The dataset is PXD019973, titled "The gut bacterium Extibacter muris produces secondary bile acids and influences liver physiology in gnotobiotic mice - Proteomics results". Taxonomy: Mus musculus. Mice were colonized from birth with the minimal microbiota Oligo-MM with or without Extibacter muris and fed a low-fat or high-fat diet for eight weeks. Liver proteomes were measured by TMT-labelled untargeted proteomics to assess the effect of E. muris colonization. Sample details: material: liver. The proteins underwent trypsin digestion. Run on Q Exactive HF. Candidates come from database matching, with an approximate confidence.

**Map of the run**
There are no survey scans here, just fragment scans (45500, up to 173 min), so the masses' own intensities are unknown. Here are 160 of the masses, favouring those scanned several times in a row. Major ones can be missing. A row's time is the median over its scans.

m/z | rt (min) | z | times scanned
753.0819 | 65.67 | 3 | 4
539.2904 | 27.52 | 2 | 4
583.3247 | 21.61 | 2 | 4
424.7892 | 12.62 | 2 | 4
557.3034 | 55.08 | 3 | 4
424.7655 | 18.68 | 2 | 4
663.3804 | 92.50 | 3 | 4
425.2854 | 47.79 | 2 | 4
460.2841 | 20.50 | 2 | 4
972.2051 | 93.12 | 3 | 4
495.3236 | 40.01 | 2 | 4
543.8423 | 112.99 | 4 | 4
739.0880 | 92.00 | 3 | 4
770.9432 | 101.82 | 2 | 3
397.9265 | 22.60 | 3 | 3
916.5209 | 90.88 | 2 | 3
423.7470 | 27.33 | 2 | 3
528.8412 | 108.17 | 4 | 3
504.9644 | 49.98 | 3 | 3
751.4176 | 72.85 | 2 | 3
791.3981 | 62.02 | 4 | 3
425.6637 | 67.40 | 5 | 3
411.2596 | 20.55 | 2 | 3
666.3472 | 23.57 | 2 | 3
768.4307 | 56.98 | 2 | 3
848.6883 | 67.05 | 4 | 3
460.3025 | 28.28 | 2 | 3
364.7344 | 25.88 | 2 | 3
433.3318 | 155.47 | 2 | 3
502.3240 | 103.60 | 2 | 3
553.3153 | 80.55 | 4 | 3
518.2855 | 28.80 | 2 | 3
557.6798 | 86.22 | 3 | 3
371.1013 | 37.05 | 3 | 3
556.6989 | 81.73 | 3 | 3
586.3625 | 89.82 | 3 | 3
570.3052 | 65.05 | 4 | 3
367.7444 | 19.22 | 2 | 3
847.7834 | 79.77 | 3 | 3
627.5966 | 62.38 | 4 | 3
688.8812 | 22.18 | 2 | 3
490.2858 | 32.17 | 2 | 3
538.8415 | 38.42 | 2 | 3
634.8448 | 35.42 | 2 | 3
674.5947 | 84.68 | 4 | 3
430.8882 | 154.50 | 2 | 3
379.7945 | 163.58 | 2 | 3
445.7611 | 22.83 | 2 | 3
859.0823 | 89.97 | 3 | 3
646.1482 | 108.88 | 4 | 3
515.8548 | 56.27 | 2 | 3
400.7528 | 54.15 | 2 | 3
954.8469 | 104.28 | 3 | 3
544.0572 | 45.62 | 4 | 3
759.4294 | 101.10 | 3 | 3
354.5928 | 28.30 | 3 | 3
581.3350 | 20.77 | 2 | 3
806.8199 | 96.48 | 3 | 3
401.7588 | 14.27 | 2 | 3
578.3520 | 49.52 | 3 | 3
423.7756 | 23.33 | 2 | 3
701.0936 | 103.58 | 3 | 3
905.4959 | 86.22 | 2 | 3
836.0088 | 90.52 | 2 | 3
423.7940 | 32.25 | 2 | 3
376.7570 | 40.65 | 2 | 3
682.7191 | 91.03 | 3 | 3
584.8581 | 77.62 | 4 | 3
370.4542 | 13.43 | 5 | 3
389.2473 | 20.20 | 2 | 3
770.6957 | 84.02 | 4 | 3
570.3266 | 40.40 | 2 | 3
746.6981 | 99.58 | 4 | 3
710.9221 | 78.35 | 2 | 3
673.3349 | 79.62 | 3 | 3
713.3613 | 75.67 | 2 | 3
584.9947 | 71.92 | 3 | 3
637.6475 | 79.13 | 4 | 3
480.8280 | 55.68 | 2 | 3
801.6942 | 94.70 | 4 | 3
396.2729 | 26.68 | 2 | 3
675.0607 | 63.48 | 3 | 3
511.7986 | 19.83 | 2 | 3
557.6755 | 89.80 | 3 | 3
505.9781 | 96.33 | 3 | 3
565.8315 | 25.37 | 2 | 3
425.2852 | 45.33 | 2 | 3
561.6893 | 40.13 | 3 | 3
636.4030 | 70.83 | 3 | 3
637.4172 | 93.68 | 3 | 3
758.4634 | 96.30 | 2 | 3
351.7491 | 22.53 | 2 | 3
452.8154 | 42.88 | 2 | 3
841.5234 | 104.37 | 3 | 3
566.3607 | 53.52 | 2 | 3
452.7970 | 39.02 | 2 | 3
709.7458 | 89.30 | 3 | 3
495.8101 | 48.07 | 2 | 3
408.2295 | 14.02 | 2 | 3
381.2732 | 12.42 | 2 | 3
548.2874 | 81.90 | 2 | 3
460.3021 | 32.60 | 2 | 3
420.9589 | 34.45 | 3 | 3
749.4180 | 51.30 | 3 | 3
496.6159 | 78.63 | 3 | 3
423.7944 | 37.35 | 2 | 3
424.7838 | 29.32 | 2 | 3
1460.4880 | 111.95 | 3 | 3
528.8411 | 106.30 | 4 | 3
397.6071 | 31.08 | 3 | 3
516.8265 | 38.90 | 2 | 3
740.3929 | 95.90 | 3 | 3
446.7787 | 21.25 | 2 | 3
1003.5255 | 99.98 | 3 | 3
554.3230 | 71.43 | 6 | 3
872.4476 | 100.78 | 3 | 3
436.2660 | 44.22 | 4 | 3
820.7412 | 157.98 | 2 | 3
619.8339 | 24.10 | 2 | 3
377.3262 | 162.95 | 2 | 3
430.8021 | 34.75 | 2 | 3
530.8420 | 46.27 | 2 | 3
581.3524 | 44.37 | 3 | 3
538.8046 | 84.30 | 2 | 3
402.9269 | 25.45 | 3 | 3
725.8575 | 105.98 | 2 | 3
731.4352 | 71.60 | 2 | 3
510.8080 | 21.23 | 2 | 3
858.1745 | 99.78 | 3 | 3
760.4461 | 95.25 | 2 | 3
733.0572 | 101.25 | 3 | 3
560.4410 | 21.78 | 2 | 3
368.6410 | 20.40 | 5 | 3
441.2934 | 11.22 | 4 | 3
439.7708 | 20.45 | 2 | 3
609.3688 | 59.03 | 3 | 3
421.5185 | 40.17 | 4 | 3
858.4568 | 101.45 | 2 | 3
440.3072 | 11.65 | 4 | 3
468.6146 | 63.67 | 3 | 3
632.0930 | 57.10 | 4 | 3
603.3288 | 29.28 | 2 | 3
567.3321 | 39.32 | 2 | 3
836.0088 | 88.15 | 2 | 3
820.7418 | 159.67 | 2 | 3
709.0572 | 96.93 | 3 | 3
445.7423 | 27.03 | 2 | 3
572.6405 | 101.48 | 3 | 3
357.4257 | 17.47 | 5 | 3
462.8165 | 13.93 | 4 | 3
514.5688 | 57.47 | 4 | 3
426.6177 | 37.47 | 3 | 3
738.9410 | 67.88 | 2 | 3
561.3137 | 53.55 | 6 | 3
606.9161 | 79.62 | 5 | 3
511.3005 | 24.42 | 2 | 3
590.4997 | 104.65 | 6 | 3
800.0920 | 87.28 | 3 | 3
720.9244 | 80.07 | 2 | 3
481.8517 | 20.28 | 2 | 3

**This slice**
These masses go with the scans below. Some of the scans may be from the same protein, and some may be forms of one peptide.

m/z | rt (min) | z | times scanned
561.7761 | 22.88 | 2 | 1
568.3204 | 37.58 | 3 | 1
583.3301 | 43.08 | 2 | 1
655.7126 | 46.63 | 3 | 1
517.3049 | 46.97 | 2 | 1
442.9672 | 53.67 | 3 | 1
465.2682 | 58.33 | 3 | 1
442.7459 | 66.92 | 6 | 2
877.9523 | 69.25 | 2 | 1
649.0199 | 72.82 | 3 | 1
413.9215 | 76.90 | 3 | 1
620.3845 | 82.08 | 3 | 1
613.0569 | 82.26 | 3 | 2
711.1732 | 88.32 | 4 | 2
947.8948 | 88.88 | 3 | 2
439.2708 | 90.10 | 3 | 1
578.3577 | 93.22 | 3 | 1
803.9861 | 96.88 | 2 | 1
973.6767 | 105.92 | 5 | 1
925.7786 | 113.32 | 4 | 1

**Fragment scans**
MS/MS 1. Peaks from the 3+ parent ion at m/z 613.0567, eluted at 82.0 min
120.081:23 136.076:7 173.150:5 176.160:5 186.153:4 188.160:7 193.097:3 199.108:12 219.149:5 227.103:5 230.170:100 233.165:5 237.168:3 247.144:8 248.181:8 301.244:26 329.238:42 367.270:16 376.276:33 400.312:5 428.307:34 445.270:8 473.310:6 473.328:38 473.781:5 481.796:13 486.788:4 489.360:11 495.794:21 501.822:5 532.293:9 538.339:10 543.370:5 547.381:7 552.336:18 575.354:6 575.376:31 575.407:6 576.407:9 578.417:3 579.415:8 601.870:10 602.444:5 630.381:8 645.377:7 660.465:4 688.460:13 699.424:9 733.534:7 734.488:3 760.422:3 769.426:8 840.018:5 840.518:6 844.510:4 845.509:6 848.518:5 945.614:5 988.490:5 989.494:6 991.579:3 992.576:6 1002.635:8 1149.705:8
Candidate: [TMT6plex]-VVFIFGPDK[TMT6plex]K[TMT6plex], probability 0.99
Source protein: Peroxiredoxin-6 (Prdx6, O08709)
Peak assignments:
y1 +K[TMT6plex]: 376.276
y2 +K[TMT6plex]: 733.534
y2(2+): 367.270
y4 +PD: 945.614
y4(2+): 473.310
y5 +G: 1002.635
y5(2+): 501.822
y6 +F: 1149.705
y6(2+): 575.354
b1 +[TMT6plex]-V: 329.238
b2 +V: 428.307
b3 +F: 575.376
b4 +I: 688.460
a1: 301.244
a2: 400.312
a3: 547.381
a4: 660.465
immonium F: 120.081
cleaved tag: 230.170

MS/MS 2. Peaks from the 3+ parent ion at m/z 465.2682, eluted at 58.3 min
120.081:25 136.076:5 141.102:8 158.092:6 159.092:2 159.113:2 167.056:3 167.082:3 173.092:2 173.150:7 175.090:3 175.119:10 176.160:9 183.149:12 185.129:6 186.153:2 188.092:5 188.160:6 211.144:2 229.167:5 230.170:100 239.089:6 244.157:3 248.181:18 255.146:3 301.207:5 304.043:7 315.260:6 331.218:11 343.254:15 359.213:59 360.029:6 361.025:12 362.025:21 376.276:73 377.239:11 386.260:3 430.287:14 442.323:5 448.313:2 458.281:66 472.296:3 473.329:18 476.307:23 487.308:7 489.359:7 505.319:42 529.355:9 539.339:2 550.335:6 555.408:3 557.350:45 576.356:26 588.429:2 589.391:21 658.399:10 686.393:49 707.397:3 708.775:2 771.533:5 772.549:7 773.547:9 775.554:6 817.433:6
Candidate: [TMT6plex]-EVVEMAEK[TMT6plex] as its M+1 isotope, probability 0.99
Source protein: Phytanoyl-CoA dioxygenase, peroxisomal (Phyh, O35386)
Peak assignments:
y1 +K[TMT6plex]: 376.276
y2 +E: 505.319
y3 +A: 576.356
y4 +M: 707.397
b1 +[TMT6plex]-E: 359.213
b2 +V: 458.281
b3 +V: 557.350
b4 +E: 686.393
b5 +M: 817.433
y2-H2O: 487.308
y2-H2O(2+): 244.157
b3-H2O: 539.339
a1: 331.218
a2: 430.287
a3: 529.355
a4: 658.399
cleaved tag: 230.170

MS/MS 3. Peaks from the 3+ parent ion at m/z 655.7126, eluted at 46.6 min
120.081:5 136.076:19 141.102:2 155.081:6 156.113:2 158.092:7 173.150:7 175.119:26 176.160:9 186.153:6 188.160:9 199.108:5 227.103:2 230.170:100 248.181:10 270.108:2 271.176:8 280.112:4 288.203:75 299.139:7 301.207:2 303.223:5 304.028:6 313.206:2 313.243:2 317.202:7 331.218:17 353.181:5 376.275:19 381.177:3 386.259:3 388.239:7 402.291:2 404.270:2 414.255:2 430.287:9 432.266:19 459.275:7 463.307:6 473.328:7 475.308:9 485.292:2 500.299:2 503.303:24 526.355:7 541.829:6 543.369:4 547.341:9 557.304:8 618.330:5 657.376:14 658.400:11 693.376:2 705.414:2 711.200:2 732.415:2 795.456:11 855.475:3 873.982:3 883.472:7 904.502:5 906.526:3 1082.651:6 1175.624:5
Candidate: [TMT6plex]-TTAPGPEPAK[TMT6plex]PGDLR, probability 0.99
Source protein: Zinc finger CCCH domain-containing protein 18 (Zc3h18, Q0P678)
Peak assignments:
y1 +R: 175.119
y2 +L: 288.203
y5 +PGD: 557.304
y8 +PAK[TMT6plex]: 1082.651
y8(2+): 541.829
b1 +[TMT6plex]-T: 331.218
b2 +T: 432.266
b3 +A: 503.303
b5 +PG: 657.376
b7 +PE: 883.472
y1-NH3: 158.092
y2-NH3: 271.176
b2-H2O: 414.255
b3-H2O: 485.292
a1: 303.223
a2: 404.270
a3: 475.308
a7: 855.475
int. PGD: 270.108
int. PGPE: 381.177
int. PAK[TMT6plex]: 526.355
int. PAK[TMT6plex]PGD: 795.456
cleaved tag: 230.170

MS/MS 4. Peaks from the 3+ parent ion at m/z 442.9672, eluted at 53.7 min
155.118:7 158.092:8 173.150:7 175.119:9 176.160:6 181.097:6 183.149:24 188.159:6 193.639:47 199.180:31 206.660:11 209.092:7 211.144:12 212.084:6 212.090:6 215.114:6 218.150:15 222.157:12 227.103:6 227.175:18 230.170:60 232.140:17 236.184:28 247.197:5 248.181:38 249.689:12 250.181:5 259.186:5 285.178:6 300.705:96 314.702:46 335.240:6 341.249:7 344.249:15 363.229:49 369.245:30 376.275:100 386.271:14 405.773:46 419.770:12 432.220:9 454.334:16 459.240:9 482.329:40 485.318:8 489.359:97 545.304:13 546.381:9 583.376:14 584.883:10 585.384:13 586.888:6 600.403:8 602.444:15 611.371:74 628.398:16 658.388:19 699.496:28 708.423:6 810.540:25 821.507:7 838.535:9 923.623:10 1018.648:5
Candidate: [TMT6plex]-RLEPIIK[TMT6plex], probability 0.99
Source protein: Aldehyde oxidase 3 (Aox3, G3X982)
Peak assignments:
y1 +K[TMT6plex]: 376.275
y2 +I: 489.359
y3 +I: 602.444
y4 +P: 699.496
b1 +[TMT6plex]-R: 386.271
b1(2+): 193.639
b2(2+) +L: 250.181
b3 +E: 628.398
b3(2+): 314.702
b4(2+) +P: 363.229
b5 +I: 838.535
b5(2+): 419.770
b2-NH3: 482.329
b3-NH3: 611.371
b4-NH3: 708.423
b5-NH3: 821.507
a3: 600.403
a5: 810.540
int. PI-CO: 183.149
int. II-CO: 199.180
int. EP-H2O: 209.092
int. PI: 211.144
int. EP: 227.103
int. II: 227.175
cleaved tag: 230.170

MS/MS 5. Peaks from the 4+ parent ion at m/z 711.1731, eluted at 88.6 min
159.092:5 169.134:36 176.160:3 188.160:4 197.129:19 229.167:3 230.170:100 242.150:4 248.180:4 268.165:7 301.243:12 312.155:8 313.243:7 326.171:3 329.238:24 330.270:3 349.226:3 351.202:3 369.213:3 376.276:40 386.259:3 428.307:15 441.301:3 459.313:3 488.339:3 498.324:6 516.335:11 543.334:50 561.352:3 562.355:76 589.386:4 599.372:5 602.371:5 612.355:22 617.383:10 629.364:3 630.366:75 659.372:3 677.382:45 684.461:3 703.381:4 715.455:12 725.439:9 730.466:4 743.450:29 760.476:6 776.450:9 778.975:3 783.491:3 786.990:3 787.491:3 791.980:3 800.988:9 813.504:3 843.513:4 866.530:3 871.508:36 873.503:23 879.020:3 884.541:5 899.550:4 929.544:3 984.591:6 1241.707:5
Candidate: [TMT6plex]-VVDSLQLTGTK[TMT6plex]PVATPVDWK[TMT6plex], probability 0.99
Source protein: Peroxiredoxin-6 (Prdx6, O08709)
Peak assignments:
y1 +K[TMT6plex]: 376.276
y2 +W: 562.355
y3 +D: 677.382
y4 +V: 776.450
y5 +P: 873.503
y9: 1241.707
y12(2+) +GTK[TMT6plex]: 879.020
y13(2+) +T: 929.544
b1 +[TMT6plex]-V: 329.238
b2 +V: 428.307
b3 +D: 543.334
b4 +S: 630.366
b5 +L: 743.450
b6 +Q: 871.508
b7 +L: 984.591
b11(2+): 800.988
y3-H2O: 659.372
b4-H2O: 612.355
b5-H2O: 725.439
b11-H2O(2+): 791.980
a1: 301.243
a4: 602.371
a5: 715.455
a6: 843.513
int. PV-CO: 169.134
int. PV: 197.129
int. LQ: 242.150
int. PVA: 268.165
int. PVD: 312.155
int. PVAT: 369.213
int. TK[TMT6plex]-H2O: 441.301
int. TK[TMT6plex]: 459.313
int. GTK[TMT6plex]-H2O: 498.324
int. GTK[TMT6plex]: 516.335
int. TGTK[TMT6plex]: 617.383
immonium W: 159.092
cleaved tag: 230.170

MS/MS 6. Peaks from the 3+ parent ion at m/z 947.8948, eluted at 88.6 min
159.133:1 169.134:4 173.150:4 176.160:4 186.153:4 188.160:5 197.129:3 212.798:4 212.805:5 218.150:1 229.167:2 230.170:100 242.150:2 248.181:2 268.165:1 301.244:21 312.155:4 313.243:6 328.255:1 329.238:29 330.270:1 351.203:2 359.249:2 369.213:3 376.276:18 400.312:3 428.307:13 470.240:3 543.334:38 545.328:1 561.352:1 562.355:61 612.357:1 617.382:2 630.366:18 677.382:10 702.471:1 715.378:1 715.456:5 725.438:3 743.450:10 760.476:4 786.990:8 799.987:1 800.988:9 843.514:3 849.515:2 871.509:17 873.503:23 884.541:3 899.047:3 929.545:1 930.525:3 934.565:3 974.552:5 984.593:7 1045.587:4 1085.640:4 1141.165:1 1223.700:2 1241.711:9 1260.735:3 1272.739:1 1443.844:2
Same neutral mass as scan 5, in a different charge state and at about the same time. Recurring here: scan 5's b7, b11(2+), y1, y2, y3, y5, y9 and y13(2+).
Candidate: [TMT6plex]-VVDSLQLTGTK[TMT6plex]PVATPVDWK[TMT6plex], probability 0.99
Source protein: Peroxiredoxin-6 (Prdx6, O08709)
Peak assignments:
y1 +K[TMT6plex]: 376.276
y2 +W: 562.355
y3 +D: 677.382
y5 +PV: 873.503
y6 +T: 974.552
y7 +A: 1045.587
y9 +PV: 1241.711
y10(2+) +K[TMT6plex]: 799.987
y13(2+) +TGT: 929.545
b1 +[TMT6plex]-V: 329.238
b2 +V: 428.307
b3 +D: 543.334
b4 +S: 630.366
b5 +L: 743.450
b6 +Q: 871.509
b7 +L: 984.593
b8 +T: 1085.640
b11(2+) +GTK[TMT6plex]: 800.988
b12(2+) +P: 849.515
b13(2+) +V: 899.047
b14(2+) +A: 934.565
y1-NH3: 359.249
y2-NH3: 545.328
y9-H2O: 1223.700
y17-H2O(2+): 1141.165
b4-H2O: 612.357
b5-H2O: 725.438
a1: 301.244
a2: 400.312
a5: 715.456
a6: 843.514
int. PV-CO: 169.134
int. PV: 197.129
int. LQ: 242.150
int. PVA: 268.165
int. PVD: 312.155
int. PVAT: 369.213
int. TGTK[TMT6plex]: 617.382
cleaved tag: 230.170

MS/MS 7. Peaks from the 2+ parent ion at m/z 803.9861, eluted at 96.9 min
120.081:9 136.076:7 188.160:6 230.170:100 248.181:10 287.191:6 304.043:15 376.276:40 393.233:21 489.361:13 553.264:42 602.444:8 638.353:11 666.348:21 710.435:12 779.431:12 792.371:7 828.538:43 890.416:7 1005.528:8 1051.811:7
Candidate: [TMT6plex]-YC[Carbamidomethyl]LLPEILK[TMT6plex], probability 0.99
Source protein: Phytanoyl-CoA dioxygenase, peroxisomal (Phyh, O35386)
Peak assignments:
y1 +K[TMT6plex]: 376.276
y2 +L: 489.361
y3 +I: 602.444
y5 +PE: 828.538
b1 +[TMT6plex]-Y: 393.233
b2 +C[Carbamidomethyl]: 553.264
b3 +L: 666.348
b4 +L: 779.431
b6 +PE: 1005.528
a3: 638.353
immonium Y: 136.076
cleaved tag: 230.170

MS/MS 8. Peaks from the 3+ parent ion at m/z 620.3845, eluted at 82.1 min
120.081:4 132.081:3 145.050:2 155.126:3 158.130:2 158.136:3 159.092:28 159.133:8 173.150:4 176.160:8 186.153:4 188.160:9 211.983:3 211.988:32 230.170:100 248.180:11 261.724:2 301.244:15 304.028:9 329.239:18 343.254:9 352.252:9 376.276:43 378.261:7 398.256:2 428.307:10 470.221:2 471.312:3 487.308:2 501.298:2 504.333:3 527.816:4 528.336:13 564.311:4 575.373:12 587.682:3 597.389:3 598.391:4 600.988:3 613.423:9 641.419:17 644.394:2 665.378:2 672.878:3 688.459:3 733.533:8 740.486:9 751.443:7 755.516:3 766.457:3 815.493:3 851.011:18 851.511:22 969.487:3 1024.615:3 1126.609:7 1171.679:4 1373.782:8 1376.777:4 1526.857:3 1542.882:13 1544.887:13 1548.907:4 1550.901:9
Relative to scan 1, this peptide measures about 21.98 Da heavier. Shared peaks include that scan's b1, b2, b3, b4, y1 and y2. Shifted by that mass: that scan's y5 to 1024.615, y6 to 1171.679.
Candidate: [TMT6plex]-VVFIFGPDK[TMT6plex]K[TMT6plex] with a sodium ion in place of a proton (+21.982 Da); the site is not settled, probability 0.90
Source protein: Peroxiredoxin-6 (Prdx6, O08709)
Peak assignments:
y1 +K[TMT6plex]: 376.276
y2 +K[TMT6plex]: 733.533
y5 +GPD[Cation:Na]: 1024.615
y6 +F: 1171.679
b1 +[TMT6plex]-V: 329.239
b2 +V: 428.307
b3 +F: 575.373
b4 +I: 688.459
b8: 1126.609
a1: 301.244
immonium F: 120.081
cleaved tag: 230.170

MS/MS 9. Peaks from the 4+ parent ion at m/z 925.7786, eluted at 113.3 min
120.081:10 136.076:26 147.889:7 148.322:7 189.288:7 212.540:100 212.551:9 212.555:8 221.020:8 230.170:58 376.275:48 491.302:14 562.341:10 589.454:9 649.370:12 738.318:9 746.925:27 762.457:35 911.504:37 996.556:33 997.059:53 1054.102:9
Candidate: [TMT6plex]-VVFK[TMT6plex]EDTNTITDLGILYGGIGATVISADK[TMT6plex] as its M+2 isotope, probability 0.90
Source protein: Aldehyde oxidase 3 (Aox3, G3X982)
Peak assignments:
y1 +K[TMT6plex]: 376.275
y2 +D: 491.302
y3 +A: 562.341
y4 +S: 649.370
y5 +I: 762.457
b9(2+): 746.925
b12(2+) +ITD: 911.504
b14(2+) +LG: 996.556
immonium F: 120.081
immonium Y: 136.076
cleaved tag: 230.170
b14(2+) M+1: 997.059

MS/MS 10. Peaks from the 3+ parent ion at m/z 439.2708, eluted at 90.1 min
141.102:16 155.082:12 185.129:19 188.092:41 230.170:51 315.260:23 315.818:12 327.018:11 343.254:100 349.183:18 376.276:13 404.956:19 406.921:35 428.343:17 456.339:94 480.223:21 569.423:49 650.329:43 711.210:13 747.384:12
Candidate: [TMT6plex]-LILPGLMSSR, probability 0.99
Source protein: a variant or close relative of Selenium-binding protein 2 (Selenbp2, Q63836)
Peak assignments:
y3 +SSR: 349.183
y4 +M: 480.223
y6 +GL: 650.329
y7 +P: 747.384
b1 +[TMT6plex]-L: 343.254
b2 +I: 456.339
b3 +L: 569.423
a1: 315.260
a2: 428.343
int. PG: 155.082
cleaved tag: 230.170

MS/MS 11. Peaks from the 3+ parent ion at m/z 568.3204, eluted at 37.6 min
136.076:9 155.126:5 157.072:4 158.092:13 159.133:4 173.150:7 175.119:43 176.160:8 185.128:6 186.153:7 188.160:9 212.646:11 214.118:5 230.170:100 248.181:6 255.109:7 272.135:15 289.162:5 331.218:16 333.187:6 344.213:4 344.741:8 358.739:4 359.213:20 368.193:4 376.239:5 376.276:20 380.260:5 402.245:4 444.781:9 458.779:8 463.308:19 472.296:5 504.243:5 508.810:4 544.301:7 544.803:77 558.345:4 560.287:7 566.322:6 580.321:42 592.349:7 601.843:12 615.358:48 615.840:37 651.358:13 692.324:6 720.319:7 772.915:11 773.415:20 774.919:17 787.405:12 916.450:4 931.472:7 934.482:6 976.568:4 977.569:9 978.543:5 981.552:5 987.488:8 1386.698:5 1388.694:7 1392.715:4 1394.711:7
Candidate: [TMT6plex]-EK[TMT6plex]AEGDAAALNR, probability 0.99
Source protein: Tropomyosin alpha-4 chain (Tpm4, Q6IRU2)
Peak assignments:
y1 +R: 175.119
y2 +N: 289.162
y3 +L: 402.245
y6 +AAA: 615.358
y8 +GD: 787.405
y9 +E: 916.450
y10 +A: 987.488
b1 +[TMT6plex]-E: 359.213
b2(2+) +K[TMT6plex]: 358.739
b4(2+) +AE: 458.779
b6(2+) +GD: 544.803
b7(2+) +A: 580.321
b8(2+) +A: 615.840
b9(2+) +A: 651.358
y1-NH3: 158.092
y2-NH3: 272.135
a1: 331.218
int. AL: 185.128
int. AAA: 214.118
int. K[TMT6plex]AE: 558.345
cleaved tag: 230.170

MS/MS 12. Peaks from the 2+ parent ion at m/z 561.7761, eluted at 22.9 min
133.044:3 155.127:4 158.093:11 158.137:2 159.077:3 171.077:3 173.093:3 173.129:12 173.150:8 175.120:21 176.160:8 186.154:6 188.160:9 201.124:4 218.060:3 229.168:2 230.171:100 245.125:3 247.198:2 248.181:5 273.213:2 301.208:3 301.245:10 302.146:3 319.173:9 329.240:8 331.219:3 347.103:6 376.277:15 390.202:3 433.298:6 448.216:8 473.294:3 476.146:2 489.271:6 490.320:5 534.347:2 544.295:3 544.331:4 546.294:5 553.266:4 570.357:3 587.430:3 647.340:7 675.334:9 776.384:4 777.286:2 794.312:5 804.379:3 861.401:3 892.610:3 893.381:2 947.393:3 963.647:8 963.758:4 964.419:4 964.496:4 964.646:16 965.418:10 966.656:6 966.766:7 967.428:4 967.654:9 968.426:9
Candidate: [TMT6plex]-VC[Carbamidomethyl]GEEGSR, probability 0.99
Source protein: Epidermal growth factor receptor kinase substrate 8-like protein 2 (Eps8l2, Q99K30)
Peak assignments:
y1 +R: 175.120
y3 +GS: 319.173
y4 +E: 448.216
y7 +C[Carbamidomethyl]GE: 794.312
b1 +[TMT6plex]-V: 329.240
b2 +C[Carbamidomethyl]: 489.271
b3 +G: 546.294
b4 +E: 675.334
b5 +E: 804.379
b6 +G: 861.401
y1-NH3: 158.093
y2-NH3: 245.125
y3-NH3: 302.146
y7-NH3: 777.286
a1: 301.245
a4: 647.340
a5: 776.384
p-NH3(2+): 553.266
int. C[Carbamidomethyl]GE: 347.103
int. C[Carbamidomethyl]GEE: 476.146
immonium C(cam): 133.044
cleaved tag: 230.171

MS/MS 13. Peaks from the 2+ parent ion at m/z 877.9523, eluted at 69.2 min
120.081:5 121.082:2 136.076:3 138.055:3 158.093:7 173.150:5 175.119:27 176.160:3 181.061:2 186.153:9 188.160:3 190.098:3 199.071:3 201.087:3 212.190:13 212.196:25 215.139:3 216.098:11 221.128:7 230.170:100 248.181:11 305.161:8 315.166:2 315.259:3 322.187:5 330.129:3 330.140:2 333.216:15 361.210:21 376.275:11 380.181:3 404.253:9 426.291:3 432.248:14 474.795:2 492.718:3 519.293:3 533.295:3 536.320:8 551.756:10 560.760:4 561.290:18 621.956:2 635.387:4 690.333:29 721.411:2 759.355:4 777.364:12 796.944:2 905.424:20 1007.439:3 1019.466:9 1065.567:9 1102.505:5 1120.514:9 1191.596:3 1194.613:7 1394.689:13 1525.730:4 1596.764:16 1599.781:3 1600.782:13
Candidate: [TMT6plex]-MAEESQNTVLTFR, probability 0.99
Source protein: Aldehyde oxidase 3 (Aox3, G3X982)
Peak assignments:
y1 +R: 175.119
y2 +F: 322.187
y4 +LT: 536.320
y5 +V: 635.387
y9: 1065.567
y10 +E: 1194.613
y12 +AE: 1394.689
b1 +[TMT6plex]-M: 361.210
b2 +A: 432.248
b3 +E: 561.290
b4 +E: 690.333
b5 +S: 777.364
b6 +Q: 905.424
b7 +N: 1019.466
b8 +T: 1120.514
y1-NH3: 158.093
y2-NH3: 305.161
y4-NH3: 519.293
b5-H2O: 759.355
b8-H2O: 1102.505
a1: 333.216
a2: 404.253
int. AE: 201.087
int. LT: 215.139
int. SQ: 216.098
int. NTV: 315.166
int. AEE: 330.129
int. SQN: 330.140
immonium F: 120.081
cleaved tag: 230.170

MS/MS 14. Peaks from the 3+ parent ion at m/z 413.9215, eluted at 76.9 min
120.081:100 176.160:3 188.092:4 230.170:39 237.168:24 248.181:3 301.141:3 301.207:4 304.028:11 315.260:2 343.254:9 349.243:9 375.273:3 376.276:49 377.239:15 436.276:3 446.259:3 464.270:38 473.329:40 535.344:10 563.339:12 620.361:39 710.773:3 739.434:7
Candidate: [TMT6plex]-FSVGFPK[TMT6plex], probability 0.99
Source protein: Aldehyde oxidase 3 (Aox3, G3X982)
Peak assignments:
y1 +K[TMT6plex]: 376.276
y2 +P: 473.329
y2(2+): 237.168
b1 +[TMT6plex]-F: 377.239
b2 +S: 464.270
b3 +V: 563.339
b4 +G: 620.361
b2-H2O: 446.259
a1: 349.243
a2: 436.276
a3: 535.344
immonium F: 120.081
cleaved tag: 230.170

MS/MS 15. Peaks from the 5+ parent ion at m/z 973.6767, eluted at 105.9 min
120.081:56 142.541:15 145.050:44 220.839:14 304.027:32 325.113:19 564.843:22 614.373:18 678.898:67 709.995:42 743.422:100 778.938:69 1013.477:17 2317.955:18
Candidate: [TMT6plex]-K[TMT6plex]LEQGNVEEAFQC[Carbamidomethyl]ADQILEGEVHLGGQEHFYMETQSVR, probability 0.60
Source protein: Aldehyde oxidase 3 (Aox3, G3X982), if the peptide is right
Peak assignments:
y8: 1013.477
b6(2+): 564.843
b7(2+) +V: 614.373
b8(2+) +E: 678.898
b9(2+) +E: 743.422
b10(2+) +A: 778.938
immonium F: 120.081

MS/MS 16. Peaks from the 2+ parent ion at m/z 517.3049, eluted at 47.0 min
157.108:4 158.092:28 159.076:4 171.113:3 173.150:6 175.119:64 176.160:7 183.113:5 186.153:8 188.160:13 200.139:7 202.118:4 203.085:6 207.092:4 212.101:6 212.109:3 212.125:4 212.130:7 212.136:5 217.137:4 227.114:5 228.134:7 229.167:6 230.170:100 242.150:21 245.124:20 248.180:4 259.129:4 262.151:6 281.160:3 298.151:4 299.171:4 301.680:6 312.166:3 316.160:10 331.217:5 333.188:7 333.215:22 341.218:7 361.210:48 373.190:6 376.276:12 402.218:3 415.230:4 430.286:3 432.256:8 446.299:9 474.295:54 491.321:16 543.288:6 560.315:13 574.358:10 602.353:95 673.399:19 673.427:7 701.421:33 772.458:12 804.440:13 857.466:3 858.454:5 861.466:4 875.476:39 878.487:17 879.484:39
Candidate: [TMT6plex]-MIQVASR, probability 0.85; or [TMT6plex]-MLQVASR, probability 0.10
Source protein: Aldehyde oxidase 3 (Aox3, G3X982) (or a close relative)
Peak assignments, taking the likeliest candidate:
y1 +R: 175.119
y2 +S: 262.151
y3 +A: 333.188
y4 +V: 432.256
y5 +Q: 560.315
y6 +I: 673.399
b1 +[TMT6plex]-M: 361.210
b2 +I: 474.295
b3 +Q: 602.353
b4 +V: 701.421
b5 +A: 772.458
y1-H2O: 157.108
y1-NH3: 158.092
y2-NH3: 245.124
y3-NH3: 316.160
y4-NH3: 415.230
y5-NH3: 543.288
a1: 333.215
a2: 446.299
a3: 574.358
a4: 673.427
int. AS: 159.076
int. VA: 171.113
int. QV-CO: 200.139
int. QV: 228.134
int. IQ: 242.150
int. QVA: 299.171
int. IQV: 341.218
cleaved tag: 230.170

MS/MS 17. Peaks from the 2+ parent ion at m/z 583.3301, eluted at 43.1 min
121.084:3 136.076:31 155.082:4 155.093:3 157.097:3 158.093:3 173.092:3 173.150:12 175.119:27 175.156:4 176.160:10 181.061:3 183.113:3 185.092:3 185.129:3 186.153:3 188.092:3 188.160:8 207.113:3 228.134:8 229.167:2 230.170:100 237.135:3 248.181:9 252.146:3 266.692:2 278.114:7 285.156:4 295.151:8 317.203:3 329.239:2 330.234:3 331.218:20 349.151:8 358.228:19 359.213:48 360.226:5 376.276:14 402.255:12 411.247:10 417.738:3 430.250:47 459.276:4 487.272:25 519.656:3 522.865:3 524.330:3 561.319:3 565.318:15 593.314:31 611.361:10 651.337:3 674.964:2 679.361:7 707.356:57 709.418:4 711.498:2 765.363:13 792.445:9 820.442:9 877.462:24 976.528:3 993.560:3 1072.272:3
Candidate: [TMT6plex]-EAYNLGIR as its M+1 isotope, probability 0.90
Source protein: S-methylmethionine--homocysteine S-methyltransferase BHMT2 (Bhmt2, Q91WS4)
Peak assignments:
y1 +R: 175.119
b1 +[TMT6plex]-E: 359.213
b2 +A: 430.250
b3 +Y: 593.314
b4 +N: 707.356
b5 +L: 820.442
b6 +G: 877.462
y1-NH3: 158.093
a1: 331.218
a2: 402.255
a3: 565.318
a4: 679.361
a5: 792.445
int. NL: 228.134
int. YN: 278.114
int. NLG: 285.156
int. AYN: 349.151
immonium Y: 136.076
cleaved tag: 230.170

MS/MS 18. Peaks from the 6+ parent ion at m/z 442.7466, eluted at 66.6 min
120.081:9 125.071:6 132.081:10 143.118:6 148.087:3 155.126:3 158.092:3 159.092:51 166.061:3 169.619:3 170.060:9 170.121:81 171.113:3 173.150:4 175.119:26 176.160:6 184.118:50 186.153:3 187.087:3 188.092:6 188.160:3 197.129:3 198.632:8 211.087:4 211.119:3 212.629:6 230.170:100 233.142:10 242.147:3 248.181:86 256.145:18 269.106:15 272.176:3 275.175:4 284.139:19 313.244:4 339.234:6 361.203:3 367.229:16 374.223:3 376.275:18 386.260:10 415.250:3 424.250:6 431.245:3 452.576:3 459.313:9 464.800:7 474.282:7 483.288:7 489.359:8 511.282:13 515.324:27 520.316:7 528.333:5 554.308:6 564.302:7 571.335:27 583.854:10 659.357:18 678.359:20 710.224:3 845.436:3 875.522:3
Candidate: no peptide assigned

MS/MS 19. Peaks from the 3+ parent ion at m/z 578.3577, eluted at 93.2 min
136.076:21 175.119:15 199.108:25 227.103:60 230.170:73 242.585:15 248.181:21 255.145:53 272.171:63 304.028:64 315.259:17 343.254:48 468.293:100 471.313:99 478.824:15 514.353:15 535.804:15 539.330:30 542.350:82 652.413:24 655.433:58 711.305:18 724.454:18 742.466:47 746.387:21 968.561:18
Candidate: [TMT6plex]-LQALSPELLAPVPR, probability 0.99
Source protein: Leucine-rich HEV glycoprotein (Lrg1, Q91XL1)
Peak assignments:
y1 +R: 175.119
y2 +P: 272.171
y4 +PV: 468.293
y5 +A: 539.330
y6 +L: 652.413
b1 +[TMT6plex]-L: 343.254
b2 +Q: 471.313
b3 +A: 542.350
b4 +L: 655.433
b5 +S: 742.466
b7 +PE: 968.561
y2-NH3: 255.145
b5-H2O: 724.454
a1: 315.259
a3: 514.353
int. PE-CO: 199.108
int. PE: 227.103
cleaved tag: 230.170

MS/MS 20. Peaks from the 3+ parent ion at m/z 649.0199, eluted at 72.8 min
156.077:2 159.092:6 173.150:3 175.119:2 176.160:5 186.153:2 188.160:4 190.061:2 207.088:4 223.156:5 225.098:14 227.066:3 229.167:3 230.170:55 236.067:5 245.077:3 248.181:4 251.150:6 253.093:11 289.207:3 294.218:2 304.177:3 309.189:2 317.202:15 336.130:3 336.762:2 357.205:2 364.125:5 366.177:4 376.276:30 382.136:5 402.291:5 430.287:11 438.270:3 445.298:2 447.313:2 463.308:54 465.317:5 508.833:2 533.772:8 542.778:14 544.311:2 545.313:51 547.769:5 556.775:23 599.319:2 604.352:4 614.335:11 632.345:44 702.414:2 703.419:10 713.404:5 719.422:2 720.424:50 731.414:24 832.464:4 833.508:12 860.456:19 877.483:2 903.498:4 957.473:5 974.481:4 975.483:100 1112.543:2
Candidate: [TMT6plex]-SIDSVEDHLAWSK[TMT6plex], probability 0.99
Source protein: Peroxiredoxin-6 (Prdx6, O08709)
Peak assignments:
y1 +K[TMT6plex]: 376.276
y2 +S: 463.308
y4 +AW: 720.424
y5 +L: 833.508
b1 +[TMT6plex]-S: 317.202
b2 +I: 430.287
b3 +D: 545.313
b4 +S: 632.345
b5 +V: 731.414
b6 +E: 860.456
b7 +D: 975.483
b8 +H: 1112.543
b8(2+): 556.775
y2-H2O: 445.298
y4-H2O: 702.414
b4-H2O: 614.335
b5-H2O: 713.404
b7-H2O: 957.473
b8-H2O(2+): 547.769
a1: 289.207
a2: 402.291
a4: 604.352
a5: 703.419
a6: 832.464
int. HL-CO: 223.156
int. DH-CO: 225.098
int. ED-H2O: 227.066
int. ED: 245.077
int. HL: 251.150
int. DH: 253.093
int. EDH-H2O: 364.125
int. DHL: 366.177
int. EDH: 382.136
immonium W: 159.092
cleaved tag: 230.170

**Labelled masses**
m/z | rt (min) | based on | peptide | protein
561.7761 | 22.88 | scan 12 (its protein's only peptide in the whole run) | [TMT6plex]-VC[Carbamidomethyl]GEEGSR | Eps8l2 (rests on one peptide)
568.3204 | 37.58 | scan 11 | [TMT6plex]-EK[TMT6plex]AEGDAAALNR | Tpm4
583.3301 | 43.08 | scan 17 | [TMT6plex]-EAYNLGIR as its M+1 isotope | Bhmt2
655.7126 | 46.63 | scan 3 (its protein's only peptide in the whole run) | [TMT6plex]-TTAPGPEPAK[TMT6plex]PGDLR | Zc3h18 (rests on one peptide)
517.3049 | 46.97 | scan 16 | [TMT6plex]-MIQVASR | Aox3 (or a close relative)
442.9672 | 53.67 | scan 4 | [TMT6plex]-RLEPIIK[TMT6plex] | Aox3
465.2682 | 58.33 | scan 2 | [TMT6plex]-EVVEMAEK[TMT6plex] as its M+1 isotope | Phyh
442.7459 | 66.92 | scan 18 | no label | -
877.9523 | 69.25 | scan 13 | [TMT6plex]-MAEESQNTVLTFR | Aox3
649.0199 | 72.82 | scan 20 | [TMT6plex]-SIDSVEDHLAWSK[TMT6plex] | Prdx6
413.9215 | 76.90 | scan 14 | [TMT6plex]-FSVGFPK[TMT6plex] | Aox3
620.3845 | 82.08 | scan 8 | [TMT6plex]-VVFIFGPDK[TMT6plex]K[TMT6plex], carrying a sodium ion in place of a proton (+21.982 Da) at an undetermined site | Prdx6
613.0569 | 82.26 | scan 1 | [TMT6plex]-VVFIFGPDK[TMT6plex]K[TMT6plex] | Prdx6
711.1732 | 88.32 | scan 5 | [TMT6plex]-VVDSLQLTGTK[TMT6plex]PVATPVDWK[TMT6plex] | Prdx6
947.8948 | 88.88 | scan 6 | [TMT6plex]-VVDSLQLTGTK[TMT6plex]PVATPVDWK[TMT6plex] | Prdx6
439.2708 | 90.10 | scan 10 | [TMT6plex]-LILPGLMSSR | a variant or close relative of Selenbp2
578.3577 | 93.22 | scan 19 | [TMT6plex]-LQALSPELLAPVPR | Lrg1
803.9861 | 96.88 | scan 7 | [TMT6plex]-YC[Carbamidomethyl]LLPEILK[TMT6plex] | Phyh
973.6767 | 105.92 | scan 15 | [TMT6plex]-K[TMT6plex]LEQGNVEEAFQC[Carbamidomethyl]ADQILEGEVHLGGQEHFYMETQSVR (uncertain) | Aox3, if the peptide is right
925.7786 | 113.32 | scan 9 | [TMT6plex]-VVFK[TMT6plex]EDTNTITDLGILYGGIGATVISADK[TMT6plex] as its M+2 isotope | Aox3

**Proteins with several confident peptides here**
- Scans 1, 5, 6, 8 and 20: 3 peptides of Peroxiredoxin-6 (Prdx6, O08709). These scans cover residues 72-84, 133-142 and 163-182 of its 224 residues.
- Scans 2 and 7: 2 peptides of Phytanoyl-CoA dioxygenase, peroxisomal (Phyh, O35386). These scans cover residues 133-141 and 303-310 of its 338 residues.
- Scans 4, 9, 13, 14 and 16: 5 peptides of Aldehyde oxidase 3 (Aox3, G3X982). These scans cover residues 225-237, 447-475, 1010-1016, 1051-1057 and 1105-1111 of its 1335 residues. 1 of the peptides could also come from a close relative. Scan 15 may belong here too.